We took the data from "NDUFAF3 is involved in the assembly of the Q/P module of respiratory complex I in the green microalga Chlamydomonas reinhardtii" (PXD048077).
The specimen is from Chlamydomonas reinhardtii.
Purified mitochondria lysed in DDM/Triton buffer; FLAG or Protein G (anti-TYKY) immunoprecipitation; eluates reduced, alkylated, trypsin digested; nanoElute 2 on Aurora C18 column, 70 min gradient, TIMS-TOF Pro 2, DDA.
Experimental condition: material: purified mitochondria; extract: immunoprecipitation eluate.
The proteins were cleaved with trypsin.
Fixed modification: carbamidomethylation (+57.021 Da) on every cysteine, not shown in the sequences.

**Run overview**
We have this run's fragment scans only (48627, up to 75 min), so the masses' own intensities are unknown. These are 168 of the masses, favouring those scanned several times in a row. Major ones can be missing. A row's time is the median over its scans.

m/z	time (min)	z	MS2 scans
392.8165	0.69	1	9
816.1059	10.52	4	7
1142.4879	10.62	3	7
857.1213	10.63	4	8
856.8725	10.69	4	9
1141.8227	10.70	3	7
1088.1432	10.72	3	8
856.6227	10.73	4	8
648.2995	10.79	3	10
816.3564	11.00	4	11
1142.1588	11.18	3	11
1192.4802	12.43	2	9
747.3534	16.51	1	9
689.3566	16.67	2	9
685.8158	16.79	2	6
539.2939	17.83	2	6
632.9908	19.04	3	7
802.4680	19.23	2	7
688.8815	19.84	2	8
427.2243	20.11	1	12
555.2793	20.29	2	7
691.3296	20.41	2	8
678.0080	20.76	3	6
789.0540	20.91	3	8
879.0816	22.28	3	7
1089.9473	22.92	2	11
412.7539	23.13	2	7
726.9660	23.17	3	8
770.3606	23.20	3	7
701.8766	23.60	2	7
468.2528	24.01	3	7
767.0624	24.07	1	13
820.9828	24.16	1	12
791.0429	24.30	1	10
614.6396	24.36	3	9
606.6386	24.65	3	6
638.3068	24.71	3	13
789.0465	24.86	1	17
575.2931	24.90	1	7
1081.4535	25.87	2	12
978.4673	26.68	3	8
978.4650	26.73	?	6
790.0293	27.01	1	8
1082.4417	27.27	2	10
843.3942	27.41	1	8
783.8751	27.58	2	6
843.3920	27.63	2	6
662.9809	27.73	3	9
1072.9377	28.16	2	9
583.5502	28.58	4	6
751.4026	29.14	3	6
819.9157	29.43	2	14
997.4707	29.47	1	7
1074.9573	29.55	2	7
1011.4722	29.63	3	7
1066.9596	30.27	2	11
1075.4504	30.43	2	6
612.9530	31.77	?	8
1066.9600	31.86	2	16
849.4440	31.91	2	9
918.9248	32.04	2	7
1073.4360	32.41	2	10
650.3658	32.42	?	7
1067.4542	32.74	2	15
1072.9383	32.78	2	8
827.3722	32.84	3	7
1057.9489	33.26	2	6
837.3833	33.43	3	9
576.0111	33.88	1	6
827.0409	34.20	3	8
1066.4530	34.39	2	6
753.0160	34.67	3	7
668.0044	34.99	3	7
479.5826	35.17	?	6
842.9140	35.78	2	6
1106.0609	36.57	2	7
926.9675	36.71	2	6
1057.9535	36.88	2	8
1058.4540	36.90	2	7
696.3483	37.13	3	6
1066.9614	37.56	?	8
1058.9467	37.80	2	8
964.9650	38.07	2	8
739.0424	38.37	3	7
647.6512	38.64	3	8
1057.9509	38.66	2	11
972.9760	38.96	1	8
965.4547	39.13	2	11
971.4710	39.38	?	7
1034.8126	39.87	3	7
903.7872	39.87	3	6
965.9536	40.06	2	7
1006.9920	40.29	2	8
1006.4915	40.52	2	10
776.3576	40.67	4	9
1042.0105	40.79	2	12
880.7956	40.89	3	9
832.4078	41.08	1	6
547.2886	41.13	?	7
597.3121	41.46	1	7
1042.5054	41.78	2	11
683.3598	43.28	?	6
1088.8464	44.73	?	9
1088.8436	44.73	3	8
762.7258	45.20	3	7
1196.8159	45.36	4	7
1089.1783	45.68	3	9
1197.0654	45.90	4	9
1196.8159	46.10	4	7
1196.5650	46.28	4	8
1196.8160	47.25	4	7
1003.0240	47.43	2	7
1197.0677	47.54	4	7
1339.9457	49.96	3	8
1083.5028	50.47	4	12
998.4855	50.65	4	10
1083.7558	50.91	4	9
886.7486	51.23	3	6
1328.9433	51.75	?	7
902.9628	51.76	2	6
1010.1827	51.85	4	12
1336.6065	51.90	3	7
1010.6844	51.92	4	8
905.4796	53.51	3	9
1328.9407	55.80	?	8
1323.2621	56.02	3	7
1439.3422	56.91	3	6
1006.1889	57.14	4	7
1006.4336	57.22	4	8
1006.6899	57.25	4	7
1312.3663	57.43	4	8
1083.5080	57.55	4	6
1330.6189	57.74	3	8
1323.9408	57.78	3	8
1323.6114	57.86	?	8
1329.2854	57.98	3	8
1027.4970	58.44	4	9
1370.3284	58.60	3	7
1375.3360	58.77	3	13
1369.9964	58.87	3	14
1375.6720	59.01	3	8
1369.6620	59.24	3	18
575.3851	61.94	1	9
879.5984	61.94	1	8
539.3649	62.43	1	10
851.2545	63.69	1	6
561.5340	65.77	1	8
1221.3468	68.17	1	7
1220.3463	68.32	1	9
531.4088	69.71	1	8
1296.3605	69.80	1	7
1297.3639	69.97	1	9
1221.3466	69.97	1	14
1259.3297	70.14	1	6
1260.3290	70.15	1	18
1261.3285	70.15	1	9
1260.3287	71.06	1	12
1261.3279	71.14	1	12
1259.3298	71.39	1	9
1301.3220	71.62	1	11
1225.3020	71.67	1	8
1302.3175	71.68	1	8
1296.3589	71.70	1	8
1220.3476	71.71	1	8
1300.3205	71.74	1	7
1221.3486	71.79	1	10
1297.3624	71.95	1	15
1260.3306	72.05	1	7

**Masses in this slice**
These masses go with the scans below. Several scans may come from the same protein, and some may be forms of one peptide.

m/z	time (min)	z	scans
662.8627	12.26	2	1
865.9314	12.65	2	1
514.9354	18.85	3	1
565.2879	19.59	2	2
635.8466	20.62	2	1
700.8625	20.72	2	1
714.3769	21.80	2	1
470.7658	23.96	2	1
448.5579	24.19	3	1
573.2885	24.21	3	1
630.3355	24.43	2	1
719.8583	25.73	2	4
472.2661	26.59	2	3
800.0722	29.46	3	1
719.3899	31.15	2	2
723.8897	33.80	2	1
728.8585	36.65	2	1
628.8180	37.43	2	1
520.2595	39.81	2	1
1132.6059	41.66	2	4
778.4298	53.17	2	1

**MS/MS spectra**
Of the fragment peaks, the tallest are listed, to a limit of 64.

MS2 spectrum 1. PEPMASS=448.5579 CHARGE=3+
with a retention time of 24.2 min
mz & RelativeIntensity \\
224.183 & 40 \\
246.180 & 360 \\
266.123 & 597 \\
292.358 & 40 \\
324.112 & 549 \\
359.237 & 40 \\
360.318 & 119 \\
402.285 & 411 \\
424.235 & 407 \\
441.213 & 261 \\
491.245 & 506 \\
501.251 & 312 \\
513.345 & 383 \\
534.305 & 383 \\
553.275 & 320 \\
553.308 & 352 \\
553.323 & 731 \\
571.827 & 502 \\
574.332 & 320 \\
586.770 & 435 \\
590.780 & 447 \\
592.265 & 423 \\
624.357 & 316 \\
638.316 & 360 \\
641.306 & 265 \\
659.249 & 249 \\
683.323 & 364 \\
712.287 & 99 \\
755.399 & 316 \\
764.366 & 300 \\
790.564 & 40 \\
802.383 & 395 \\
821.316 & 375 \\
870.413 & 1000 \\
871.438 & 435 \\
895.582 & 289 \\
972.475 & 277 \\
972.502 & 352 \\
Assigned peaks: 359.237 is y3 | 553.323 is y5 | 624.357 is y6 | 755.399 is y7 | 870.413 is y8
First choice: FQPTDMAGHALR
Match probability: 90%
Competing matches: n/a

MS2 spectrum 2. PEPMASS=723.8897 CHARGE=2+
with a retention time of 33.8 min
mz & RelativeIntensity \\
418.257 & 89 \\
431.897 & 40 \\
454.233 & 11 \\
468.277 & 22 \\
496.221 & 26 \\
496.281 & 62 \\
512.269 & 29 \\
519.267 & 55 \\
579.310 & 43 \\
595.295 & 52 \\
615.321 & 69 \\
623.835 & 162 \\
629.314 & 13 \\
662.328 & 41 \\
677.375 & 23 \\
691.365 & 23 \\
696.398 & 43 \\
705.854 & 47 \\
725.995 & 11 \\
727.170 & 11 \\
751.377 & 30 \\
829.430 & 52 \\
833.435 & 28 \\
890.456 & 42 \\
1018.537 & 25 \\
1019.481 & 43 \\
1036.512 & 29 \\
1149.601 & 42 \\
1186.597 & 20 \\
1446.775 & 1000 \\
Assigned peaks: 418.257 is y3 | 751.377 is y6 | 454.233 is y8++ | 1036.512 is y9 | 1149.601 is y10 | 623.835 is y11++ | 696.398 is b7 | 662.328 is y5-H2O | 833.435 is y7-NH3 | 890.456 is y8-NH3 | 1019.481 is y9-NH3 | 615.321 is y11-NH3++ | 579.310 is b6-H2O | 1446.775 is precursor
First choice: SLPLEGVAFDSRR
Match probability: 99%
Competing matches: n/a

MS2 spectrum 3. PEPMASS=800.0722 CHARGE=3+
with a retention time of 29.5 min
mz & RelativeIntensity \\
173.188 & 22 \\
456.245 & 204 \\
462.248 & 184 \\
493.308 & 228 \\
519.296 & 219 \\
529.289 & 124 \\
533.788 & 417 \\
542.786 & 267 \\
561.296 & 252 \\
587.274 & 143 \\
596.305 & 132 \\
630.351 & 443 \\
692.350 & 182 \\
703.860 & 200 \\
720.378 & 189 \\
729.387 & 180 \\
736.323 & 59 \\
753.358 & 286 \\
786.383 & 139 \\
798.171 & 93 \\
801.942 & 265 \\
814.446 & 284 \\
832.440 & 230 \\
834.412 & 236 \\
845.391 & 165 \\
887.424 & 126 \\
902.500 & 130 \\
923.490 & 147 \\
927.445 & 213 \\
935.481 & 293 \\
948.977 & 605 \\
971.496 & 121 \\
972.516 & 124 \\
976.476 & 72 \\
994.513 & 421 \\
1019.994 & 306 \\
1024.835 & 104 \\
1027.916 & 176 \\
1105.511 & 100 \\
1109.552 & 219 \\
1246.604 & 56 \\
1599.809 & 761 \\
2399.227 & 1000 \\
Assigned peaks: none
First choice: unassigned

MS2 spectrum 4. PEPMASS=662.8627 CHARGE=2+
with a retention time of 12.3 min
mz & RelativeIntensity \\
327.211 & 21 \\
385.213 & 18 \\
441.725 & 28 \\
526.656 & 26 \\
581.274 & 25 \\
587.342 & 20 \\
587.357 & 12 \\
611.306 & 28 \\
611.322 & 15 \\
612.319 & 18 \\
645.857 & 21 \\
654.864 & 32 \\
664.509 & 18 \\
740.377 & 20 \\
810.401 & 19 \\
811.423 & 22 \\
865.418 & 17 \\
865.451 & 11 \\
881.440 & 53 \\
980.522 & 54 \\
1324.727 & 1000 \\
Assigned peaks: 385.213 is b3 | 611.322 is b5 | 810.401 is b7 | 881.440 is b8 | 980.522 is b9
First choice: RVEPEQAAVPTK
Match probability: 90%
Competing matches: n/a

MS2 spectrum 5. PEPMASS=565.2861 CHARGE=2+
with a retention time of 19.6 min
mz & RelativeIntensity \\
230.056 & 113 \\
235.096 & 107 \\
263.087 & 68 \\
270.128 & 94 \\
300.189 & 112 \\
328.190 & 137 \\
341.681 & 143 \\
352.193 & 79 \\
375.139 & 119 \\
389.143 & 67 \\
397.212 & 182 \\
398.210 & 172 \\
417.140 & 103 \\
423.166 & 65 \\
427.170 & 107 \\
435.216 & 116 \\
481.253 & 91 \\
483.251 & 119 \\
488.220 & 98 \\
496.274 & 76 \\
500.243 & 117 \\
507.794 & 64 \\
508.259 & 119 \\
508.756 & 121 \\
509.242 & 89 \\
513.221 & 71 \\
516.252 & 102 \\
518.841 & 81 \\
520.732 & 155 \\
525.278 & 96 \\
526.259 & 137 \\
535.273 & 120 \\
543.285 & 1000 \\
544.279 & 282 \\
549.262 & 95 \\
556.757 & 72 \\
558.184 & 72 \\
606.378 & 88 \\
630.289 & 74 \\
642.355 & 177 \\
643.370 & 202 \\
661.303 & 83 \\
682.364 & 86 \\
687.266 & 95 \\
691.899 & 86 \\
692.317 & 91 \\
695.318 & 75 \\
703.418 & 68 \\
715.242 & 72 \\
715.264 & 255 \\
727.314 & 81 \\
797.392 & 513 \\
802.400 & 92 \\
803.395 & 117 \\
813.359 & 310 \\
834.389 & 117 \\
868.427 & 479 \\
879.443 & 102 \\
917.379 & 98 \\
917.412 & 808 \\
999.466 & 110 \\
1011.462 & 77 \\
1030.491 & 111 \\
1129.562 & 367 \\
Assigned peaks: 543.285 is y5 | 642.355 is y6 | 802.400 is y7 | 917.412 is y8 | 1030.491 is y9 | 328.190 is b3 | 488.220 is b4 | 525.278 is y5-H2O | 526.259 is y5-NH3 | 300.189 is a3 | 1129.562 is precursor
First choice: VLDCVPAEAR
Match probability: 90%
Competing matches: n/a

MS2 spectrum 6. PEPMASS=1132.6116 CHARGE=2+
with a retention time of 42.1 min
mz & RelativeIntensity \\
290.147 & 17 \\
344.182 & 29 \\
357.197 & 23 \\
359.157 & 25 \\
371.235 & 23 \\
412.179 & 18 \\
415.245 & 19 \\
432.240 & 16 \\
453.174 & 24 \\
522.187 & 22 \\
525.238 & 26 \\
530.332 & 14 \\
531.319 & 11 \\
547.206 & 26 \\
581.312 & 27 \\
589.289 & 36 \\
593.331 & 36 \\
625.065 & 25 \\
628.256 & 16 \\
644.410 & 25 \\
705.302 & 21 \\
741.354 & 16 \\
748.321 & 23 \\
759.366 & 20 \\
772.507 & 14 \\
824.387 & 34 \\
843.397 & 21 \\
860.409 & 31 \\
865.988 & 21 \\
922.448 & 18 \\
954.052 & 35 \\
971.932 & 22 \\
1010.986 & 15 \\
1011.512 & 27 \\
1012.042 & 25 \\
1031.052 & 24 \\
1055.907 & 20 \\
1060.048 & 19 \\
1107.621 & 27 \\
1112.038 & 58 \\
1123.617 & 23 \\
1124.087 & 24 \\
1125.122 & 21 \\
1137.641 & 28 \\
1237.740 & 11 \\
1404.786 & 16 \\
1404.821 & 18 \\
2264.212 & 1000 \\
Assigned peaks: none
First choice: not identified

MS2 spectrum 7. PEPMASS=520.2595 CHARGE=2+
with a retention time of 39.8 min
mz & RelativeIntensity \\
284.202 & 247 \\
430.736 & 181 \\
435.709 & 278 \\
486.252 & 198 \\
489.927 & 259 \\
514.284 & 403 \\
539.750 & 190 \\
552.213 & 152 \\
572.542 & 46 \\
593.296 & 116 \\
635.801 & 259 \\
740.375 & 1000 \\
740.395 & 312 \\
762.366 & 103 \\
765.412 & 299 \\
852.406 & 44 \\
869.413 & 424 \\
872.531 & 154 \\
Assigned peaks: 593.296 is y5 | 740.375 is y6 | 869.413 is y7 | 762.366 is b7
First choice: GLEFSDLMK
Match probability: 99%
Competing matches: n/a

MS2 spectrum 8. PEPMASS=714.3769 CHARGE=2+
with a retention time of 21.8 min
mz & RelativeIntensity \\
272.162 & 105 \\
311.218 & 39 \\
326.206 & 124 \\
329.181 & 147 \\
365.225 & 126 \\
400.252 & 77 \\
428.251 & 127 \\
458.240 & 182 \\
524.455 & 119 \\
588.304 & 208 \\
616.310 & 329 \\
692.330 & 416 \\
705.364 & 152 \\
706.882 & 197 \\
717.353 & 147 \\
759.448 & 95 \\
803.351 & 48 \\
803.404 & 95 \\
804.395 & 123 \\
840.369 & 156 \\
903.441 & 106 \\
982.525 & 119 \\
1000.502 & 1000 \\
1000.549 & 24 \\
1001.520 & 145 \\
Assigned peaks: 458.240 is y4 | 616.310 is y6 | 717.353 is y7 | 804.395 is y8 | 903.441 is y9 | 1000.502 is y10 | 272.162 is b3 | 329.181 is b4 | 428.251 is b5 | 705.364 is precursor-H2O++
First choice: TAVGVPVSTSAGEPR
Match probability: 99%
Competing matches: n/a

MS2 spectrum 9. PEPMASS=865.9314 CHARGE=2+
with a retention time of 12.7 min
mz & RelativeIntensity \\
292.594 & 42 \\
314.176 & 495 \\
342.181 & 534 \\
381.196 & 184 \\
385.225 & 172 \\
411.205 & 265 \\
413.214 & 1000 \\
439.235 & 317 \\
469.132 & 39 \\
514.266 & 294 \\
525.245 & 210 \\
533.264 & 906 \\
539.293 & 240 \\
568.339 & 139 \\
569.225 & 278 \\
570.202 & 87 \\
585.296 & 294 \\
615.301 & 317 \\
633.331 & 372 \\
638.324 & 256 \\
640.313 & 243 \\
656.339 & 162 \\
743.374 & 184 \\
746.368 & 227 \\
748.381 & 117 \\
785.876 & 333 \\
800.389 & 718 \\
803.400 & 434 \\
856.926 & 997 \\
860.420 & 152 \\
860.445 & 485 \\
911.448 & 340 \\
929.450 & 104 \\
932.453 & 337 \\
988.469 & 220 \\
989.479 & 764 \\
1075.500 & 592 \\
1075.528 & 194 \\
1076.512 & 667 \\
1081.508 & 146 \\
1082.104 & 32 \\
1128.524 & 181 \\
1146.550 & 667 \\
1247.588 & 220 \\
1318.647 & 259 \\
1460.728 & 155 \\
Assigned peaks: 533.264 is y5 | 746.368 is y8 | 803.400 is y9 | 860.420 is y10 | 988.469 is y12 | 1075.500 is y13 | 1146.550 is y14 | 1247.588 is y15 | 1318.647 is y16 | 1460.728 is y18 | 342.181 is b5 | 413.214 is b6 | 585.296 is b8 | 656.339 is b9 | 743.374 is b10 | 800.389 is b11 | 615.301 is y6-NH3 | 1128.524 is y14-H2O | 785.876 is y20-H2O++ | 638.324 is b9-H2O | 1081.508 is b16-H2O | 856.926 is precursor-H2O++ | 1076.512 is y13 M+1
First choice: AAGAAAATASGAGGGGVATADR
Match probability: 99%
Competing matches: n/a

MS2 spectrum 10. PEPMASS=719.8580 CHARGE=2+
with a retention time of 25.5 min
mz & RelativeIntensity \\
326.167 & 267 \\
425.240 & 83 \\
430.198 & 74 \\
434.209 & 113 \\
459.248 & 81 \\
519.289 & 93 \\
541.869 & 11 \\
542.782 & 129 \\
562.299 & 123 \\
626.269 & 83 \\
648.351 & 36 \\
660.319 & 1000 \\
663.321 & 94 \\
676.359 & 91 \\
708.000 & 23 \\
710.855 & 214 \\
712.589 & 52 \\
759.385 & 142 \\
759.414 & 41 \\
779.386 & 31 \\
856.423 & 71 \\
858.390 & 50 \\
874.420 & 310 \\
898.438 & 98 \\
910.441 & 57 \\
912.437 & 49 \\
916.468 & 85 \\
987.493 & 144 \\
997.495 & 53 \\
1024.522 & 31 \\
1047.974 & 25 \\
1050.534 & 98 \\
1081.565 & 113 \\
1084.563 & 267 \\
Assigned peaks: 660.319 is y5 | 759.385 is y6 | 874.420 is y7 | 987.493 is y8 | 1084.563 is y9 | 542.782 is y9++ | 779.386 is b8 | 916.468 is b9 | 856.423 is y7-H2O | 434.209 is b5-H2O | 898.438 is b9-H2O | 710.855 is precursor-H2O++ | 425.240 is PLDV internal | 562.299 is PLDVH internal
First choice: (-17.03)-QAATPLDVHNAYR
Match probability: 99%
Competing matches: n/a

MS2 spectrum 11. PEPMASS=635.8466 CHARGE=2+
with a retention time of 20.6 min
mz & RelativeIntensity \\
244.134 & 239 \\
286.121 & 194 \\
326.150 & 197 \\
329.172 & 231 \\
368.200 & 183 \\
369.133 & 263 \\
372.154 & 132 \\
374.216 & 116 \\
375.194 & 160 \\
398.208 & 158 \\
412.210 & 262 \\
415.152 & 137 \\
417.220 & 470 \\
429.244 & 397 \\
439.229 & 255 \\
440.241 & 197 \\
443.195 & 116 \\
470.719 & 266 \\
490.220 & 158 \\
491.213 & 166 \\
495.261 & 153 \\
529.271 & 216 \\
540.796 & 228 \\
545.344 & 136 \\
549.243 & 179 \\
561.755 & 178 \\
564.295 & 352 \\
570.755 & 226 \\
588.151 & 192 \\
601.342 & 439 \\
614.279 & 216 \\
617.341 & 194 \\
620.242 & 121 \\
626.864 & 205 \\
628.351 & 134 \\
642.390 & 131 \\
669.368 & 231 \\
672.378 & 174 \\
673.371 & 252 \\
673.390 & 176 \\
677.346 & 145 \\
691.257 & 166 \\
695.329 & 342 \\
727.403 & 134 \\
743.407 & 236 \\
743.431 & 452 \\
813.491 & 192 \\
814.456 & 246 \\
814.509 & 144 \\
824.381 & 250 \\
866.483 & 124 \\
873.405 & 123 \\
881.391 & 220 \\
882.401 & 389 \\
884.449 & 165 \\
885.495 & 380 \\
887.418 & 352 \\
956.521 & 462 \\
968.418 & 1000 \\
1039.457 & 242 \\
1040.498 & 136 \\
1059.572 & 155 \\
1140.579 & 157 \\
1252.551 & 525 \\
Assigned peaks: 374.216 is y4 | 601.342 is y7 | 672.378 is y8 | 743.407 is y9 | 814.456 is y10 | 885.495 is y11 | 956.521 is y12 | 244.134 is b3 | 368.200 is b5-H2O | 439.229 is b6-H2O
First choice: TAAAAAAAAGAVAAGR
Match probability: 99%
Competing matches: n/a

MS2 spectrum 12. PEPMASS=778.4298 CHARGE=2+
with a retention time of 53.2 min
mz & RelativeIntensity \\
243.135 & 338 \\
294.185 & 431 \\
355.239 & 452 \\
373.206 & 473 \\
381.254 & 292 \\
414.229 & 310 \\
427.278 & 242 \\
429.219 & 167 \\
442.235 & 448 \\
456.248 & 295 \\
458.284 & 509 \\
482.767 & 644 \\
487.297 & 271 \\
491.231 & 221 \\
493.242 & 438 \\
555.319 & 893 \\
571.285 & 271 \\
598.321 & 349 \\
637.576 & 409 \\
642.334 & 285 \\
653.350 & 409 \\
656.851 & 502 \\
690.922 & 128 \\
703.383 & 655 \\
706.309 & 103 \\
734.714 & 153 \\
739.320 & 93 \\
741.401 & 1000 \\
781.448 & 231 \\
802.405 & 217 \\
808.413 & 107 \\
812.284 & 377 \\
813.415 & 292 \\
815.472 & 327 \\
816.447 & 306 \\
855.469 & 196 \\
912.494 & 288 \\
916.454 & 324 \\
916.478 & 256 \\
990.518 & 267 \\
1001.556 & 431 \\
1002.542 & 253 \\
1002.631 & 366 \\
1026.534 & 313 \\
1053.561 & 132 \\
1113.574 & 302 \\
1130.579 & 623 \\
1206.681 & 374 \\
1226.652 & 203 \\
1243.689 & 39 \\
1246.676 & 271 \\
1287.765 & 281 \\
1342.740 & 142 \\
Assigned peaks: 815.472 is y8 | 1001.556 is y9 | 1130.579 is y10 | 1243.689 is y11 | 1342.740 is y12 | 555.319 is b6 | 741.401 is b7 | 1053.561 is b10 | 414.229 is y4-H2O | 1113.574 is y10-NH3 | 1226.652 is y11-NH3 | 355.239 is AAVL internal | 429.219 is LEW internal
First choice: AAAVLEWLQAADVKA
Match probability: 90%
Competing matches: n/a

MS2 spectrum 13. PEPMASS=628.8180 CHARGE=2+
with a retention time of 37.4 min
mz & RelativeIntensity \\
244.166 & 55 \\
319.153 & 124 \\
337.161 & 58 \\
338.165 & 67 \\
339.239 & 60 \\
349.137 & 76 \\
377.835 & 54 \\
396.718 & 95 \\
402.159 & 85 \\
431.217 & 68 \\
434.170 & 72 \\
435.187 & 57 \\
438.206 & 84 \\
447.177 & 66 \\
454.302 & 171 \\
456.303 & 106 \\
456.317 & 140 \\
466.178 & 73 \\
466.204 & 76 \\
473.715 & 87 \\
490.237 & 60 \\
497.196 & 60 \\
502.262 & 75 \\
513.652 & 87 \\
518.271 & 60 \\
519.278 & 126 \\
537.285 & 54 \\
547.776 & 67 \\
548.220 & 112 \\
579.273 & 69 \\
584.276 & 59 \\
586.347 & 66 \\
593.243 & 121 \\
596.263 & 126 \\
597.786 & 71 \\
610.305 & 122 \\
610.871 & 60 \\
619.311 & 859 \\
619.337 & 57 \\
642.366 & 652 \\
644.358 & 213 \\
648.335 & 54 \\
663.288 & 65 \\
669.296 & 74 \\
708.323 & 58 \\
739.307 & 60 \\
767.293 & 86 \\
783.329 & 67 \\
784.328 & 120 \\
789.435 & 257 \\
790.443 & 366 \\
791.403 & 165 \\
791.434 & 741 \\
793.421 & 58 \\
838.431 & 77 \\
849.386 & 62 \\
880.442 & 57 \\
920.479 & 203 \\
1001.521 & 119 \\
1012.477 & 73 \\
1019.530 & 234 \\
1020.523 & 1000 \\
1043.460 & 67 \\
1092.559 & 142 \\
Assigned peaks: none
First choice: unknown

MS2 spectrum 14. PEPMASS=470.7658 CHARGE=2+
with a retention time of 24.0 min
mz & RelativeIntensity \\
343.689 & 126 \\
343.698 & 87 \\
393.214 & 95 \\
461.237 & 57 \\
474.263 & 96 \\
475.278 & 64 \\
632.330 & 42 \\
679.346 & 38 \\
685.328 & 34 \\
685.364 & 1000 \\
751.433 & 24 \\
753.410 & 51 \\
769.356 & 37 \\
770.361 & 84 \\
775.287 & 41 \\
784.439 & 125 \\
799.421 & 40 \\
Assigned peaks: 474.263 is y4 | 685.364 is y6 | 784.439 is y7
First choice: GVVPNLEGR
Match probability: 90%
Competing matches: n/a

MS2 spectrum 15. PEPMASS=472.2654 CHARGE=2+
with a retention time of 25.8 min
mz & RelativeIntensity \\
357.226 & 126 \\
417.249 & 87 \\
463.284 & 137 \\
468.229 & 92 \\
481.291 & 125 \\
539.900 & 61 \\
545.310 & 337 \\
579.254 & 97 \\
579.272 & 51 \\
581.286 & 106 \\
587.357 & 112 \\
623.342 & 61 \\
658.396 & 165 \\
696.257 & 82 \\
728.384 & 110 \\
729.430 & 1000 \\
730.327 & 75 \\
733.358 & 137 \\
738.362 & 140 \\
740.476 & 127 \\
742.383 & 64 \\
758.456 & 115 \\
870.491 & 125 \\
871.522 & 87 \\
Assigned peaks: 417.249 is y3 | 545.310 is y4 | 658.396 is y5 | 729.430 is y6
First choice: DVALQELR
Match probability: 98%
Competing matches: n/a

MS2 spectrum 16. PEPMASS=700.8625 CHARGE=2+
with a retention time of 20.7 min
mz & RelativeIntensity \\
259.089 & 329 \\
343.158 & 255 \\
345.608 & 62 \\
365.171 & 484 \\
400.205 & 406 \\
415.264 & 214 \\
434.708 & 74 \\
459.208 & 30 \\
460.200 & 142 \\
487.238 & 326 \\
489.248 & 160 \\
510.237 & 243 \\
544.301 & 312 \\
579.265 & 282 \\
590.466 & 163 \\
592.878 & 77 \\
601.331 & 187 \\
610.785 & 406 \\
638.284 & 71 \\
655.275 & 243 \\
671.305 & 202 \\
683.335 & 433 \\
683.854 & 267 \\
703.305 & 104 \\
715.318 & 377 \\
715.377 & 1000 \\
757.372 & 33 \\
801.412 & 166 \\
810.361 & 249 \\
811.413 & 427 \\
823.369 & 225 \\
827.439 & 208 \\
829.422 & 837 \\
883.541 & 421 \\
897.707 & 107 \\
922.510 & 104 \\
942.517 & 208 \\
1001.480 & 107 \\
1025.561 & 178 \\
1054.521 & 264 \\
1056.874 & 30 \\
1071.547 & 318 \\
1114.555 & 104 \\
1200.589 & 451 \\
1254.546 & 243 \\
Assigned peaks: 601.331 is y5 | 715.377 is y6 | 829.422 is y7 | 942.517 is y8 | 1071.547 is y9 | 1200.589 is y10 | 459.208 is b4 | 1054.521 is y9-NH3
First choice: TVEEINNAINQR
Match probability: 99%
Competing matches: n/a

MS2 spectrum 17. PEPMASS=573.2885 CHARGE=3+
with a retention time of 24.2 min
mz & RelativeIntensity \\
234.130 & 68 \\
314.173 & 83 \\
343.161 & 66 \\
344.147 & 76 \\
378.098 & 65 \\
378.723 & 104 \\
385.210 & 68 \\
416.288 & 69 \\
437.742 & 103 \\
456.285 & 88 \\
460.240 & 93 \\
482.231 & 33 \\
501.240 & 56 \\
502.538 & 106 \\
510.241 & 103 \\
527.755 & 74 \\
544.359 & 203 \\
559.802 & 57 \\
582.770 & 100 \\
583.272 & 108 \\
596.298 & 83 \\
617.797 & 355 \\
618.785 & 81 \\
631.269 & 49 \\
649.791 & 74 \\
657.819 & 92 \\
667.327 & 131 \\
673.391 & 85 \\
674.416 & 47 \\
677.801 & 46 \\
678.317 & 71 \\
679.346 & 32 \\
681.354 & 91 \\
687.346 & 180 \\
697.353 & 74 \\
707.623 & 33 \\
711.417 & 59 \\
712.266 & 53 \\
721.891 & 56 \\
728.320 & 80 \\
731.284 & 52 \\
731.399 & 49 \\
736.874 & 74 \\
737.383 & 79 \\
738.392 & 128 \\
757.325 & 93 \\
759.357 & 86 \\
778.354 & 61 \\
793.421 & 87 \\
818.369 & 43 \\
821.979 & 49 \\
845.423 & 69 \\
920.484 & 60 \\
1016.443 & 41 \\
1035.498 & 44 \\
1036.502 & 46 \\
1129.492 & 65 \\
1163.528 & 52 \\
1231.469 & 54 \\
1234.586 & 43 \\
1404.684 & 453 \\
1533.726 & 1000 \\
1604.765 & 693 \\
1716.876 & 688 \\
Assigned peaks: 544.359 is y4 | 460.240 is y7++ | 1234.586 is y10 | 617.797 is y10++ | 667.327 is y11++ | 1404.684 is y12 | 1533.726 is y13 | 1604.765 is y14 | 314.173 is b3 | 385.210 is b4
First choice: IAEAVAEDDMEQLKR
Match probability: 99%
Competing matches: n/a

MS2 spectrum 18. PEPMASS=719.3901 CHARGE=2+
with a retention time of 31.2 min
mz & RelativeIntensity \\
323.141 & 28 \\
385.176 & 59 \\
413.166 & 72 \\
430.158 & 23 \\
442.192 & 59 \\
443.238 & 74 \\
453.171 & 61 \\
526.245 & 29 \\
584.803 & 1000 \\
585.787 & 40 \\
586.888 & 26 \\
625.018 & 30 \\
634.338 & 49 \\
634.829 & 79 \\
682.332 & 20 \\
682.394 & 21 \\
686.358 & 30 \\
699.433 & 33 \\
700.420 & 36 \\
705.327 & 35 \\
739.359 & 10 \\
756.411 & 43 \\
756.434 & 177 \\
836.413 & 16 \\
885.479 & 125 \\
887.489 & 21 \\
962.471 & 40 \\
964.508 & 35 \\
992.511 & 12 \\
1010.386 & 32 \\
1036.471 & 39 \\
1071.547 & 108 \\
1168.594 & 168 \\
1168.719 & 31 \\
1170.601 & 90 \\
Assigned peaks: 756.434 is y8 | 885.479 is y9 | 443.238 is y9++ | 1071.547 is y11 | 1168.594 is y12 | 584.803 is y12++ | 634.338 is y13++ | 682.332 is b7 | 739.359 is b8 | 836.413 is b9 | 992.511 is b11 | 682.394 is y7-NH3 | 964.508 is a11 | 413.166 is PGEE internal
First choice: LGVPGEEGPGVLSAR
Match probability: 99%
Competing matches: n/a

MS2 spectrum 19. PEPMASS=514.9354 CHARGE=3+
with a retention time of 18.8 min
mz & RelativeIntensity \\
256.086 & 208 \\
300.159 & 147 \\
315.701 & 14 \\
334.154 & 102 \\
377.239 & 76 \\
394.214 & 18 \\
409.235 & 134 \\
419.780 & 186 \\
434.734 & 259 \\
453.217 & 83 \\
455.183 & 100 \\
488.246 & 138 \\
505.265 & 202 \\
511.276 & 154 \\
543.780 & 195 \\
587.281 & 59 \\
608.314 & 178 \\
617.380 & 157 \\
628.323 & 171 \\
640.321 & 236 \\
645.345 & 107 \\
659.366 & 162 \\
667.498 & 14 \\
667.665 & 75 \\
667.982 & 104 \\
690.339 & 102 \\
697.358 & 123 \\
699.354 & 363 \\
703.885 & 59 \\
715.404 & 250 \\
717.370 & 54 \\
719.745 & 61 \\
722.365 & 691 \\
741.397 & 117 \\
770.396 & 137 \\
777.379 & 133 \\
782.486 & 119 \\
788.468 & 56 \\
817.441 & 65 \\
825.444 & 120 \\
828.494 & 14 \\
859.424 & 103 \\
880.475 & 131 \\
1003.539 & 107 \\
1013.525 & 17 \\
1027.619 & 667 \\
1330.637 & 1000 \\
Assigned peaks: 645.345 is y6 | 394.214 is y8++ | 608.314 is y12++ | 1330.637 is y13 | 722.365 is y14++ | 628.323 is y6-NH3 | 699.354 is y7-NH3 | 770.396 is y8-NH3 | 300.159 is AEV internal
First choice: VLDEAEVAAGRAEGR
Match probability: 90%
Competing matches: n/a

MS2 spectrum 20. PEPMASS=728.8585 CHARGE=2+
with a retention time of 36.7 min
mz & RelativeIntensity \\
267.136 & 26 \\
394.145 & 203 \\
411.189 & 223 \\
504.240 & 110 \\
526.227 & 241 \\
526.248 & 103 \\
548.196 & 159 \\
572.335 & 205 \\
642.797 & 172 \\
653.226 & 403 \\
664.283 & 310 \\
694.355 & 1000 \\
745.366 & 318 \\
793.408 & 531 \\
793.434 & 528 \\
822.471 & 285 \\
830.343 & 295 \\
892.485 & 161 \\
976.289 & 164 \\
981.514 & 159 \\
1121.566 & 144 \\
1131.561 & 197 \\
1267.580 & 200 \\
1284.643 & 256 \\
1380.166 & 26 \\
Assigned peaks: 694.355 is y6 | 793.408 is y7 | 892.485 is y8 | 1121.566 is y10 | 1284.643 is y11 | 664.283 is b6 | 1267.580 is y11-NH3 | 548.196 is b5-NH3 | 745.366 is b7-H2O
First choice: TAYDNVVATFEAR
Match probability: 90%
Competing matches: n/a

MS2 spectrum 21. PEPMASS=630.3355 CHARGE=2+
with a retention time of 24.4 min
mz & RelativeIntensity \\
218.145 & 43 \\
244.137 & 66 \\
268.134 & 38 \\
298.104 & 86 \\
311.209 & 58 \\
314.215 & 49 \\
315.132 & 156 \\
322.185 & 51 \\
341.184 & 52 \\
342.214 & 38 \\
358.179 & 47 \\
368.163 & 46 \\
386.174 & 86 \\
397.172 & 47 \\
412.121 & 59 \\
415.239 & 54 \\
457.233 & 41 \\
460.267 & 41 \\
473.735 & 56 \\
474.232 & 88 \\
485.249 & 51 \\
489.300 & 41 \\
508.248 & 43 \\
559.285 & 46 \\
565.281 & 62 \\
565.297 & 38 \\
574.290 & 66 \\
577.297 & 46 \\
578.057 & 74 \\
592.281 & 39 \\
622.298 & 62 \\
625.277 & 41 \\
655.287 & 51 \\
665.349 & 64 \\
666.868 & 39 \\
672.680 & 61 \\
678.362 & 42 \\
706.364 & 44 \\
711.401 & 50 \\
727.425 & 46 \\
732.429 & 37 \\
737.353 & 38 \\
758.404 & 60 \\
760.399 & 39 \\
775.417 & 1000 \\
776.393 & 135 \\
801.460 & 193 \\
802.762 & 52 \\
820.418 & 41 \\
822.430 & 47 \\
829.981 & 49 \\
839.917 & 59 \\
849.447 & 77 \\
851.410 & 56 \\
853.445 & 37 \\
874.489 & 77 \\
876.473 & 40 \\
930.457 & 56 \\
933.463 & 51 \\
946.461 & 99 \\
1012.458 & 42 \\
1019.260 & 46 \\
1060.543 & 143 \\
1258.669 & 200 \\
Assigned peaks: 508.248 is y4 | 565.281 is y5 | 678.362 is y6 | 775.417 is y7 | 874.489 is y8 | 1060.543 is y10 | 315.132 is b3 | 386.174 is b4 | 853.445 is b9 | 758.404 is y7-NH3 | 298.104 is b3-NH3 | 368.163 is b4-H2O
First choice: AQDAVPIGTMTR
Match probability: 90%
Competing matches: n/a

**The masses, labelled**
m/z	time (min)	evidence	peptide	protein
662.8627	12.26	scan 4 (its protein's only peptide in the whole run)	RVEPEQAAVPTK	Mitochondrial pyruvate carrier (A8I311) (rests on one peptide)
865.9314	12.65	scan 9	AAGAAAATASGAGGGGVATADR	Coenzyme Q-binding protein COQ10 START domain-containing protein (A0A2K3DKX4)
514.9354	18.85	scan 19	VLDEAEVAAGRAEGR	NADPH:adrenodoxin oxidoreductase, mitochondrial (A0A2K3CZ17)
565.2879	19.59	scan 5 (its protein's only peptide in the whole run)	VLDCVPAEAR	Heme O synthase (A0A2K3D3S3) (rests on one peptide)
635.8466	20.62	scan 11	TAAAAAAAAGAVAAGR	Coenzyme Q-binding protein COQ10 START domain-containing protein (A0A2K3DKX4)
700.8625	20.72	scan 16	TVEEINNAINQR	IFT81
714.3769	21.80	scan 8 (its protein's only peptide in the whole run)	TAVGVPVSTSAGEPR	ERD4-related membrane protein (A0A2K3DGI6) (rests on one peptide)
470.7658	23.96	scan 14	GVVPNLEGR	NADPH:adrenodoxin oxidoreductase, mitochondrial (A0A2K3CZ17)
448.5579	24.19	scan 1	FQPTDMAGHALR	NADPH:adrenodoxin oxidoreductase, mitochondrial (A0A2K3CZ17)
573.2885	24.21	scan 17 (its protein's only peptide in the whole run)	IAEAVAEDDMEQLKR	Ion transport domain-containing protein (A0A2K3DE40) (rests on one peptide)
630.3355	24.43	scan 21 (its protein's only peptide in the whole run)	AQDAVPIGTMTR	Uncharacterized protein (A8IXN7) (rests on one peptide)
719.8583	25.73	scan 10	(-17.03)-QAATPLDVHNAYR	Uncharacterized protein (A0A2K3CVT3)
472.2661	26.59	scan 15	DVALQELR	NADPH:adrenodoxin oxidoreductase, mitochondrial (A0A2K3CZ17)
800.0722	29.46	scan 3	unknown	-
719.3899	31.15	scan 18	LGVPGEEGPGVLSAR	NADPH:adrenodoxin oxidoreductase, mitochondrial (A0A2K3CZ17)
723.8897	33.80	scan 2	SLPLEGVAFDSRR	NADPH:adrenodoxin oxidoreductase, mitochondrial (A0A2K3CZ17)
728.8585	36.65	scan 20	TAYDNVVATFEAR	IFT81
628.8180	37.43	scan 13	unknown	-
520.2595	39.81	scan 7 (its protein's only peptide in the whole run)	GLEFSDLMK	BOP5 (rests on one peptide)
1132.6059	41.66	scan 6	unknown	-
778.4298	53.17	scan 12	AAAVLEWLQAADVKA	Uncharacterized protein (A0A2K3CVT3)

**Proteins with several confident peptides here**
- Scans 1, 2, 14, 15, 18 and 19: 6 peptides of NADPH:adrenodoxin oxidoreductase, mitochondrial (CHLRE_13g562550v5, A0A2K3CZ17). These scans cover residues 128-135, 153-167, 215-226, 388-409 and 506-520 of its 537 residues.
- Scans 9 and 11: 2 peptides of Coenzyme Q-binding protein COQ10 START domain-containing protein (CHLRE_07g345700v5, A0A2K3DKX4). These scans cover residues 158-179 and 374-389 of its 389 residues.
- Scans 10 and 12: 2 peptides of Uncharacterized protein (CHLRE_16g675188v5, A0A2K3CVT3). These scans cover residues 99-111 and 338-352 of its 352 residues.
- Scans 16 and 20: 2 peptides of Intraflagellar transport protein 81 (IFT81, Q68RJ5). These scans cover residues 490-501 and 531-543 of its 683 residues.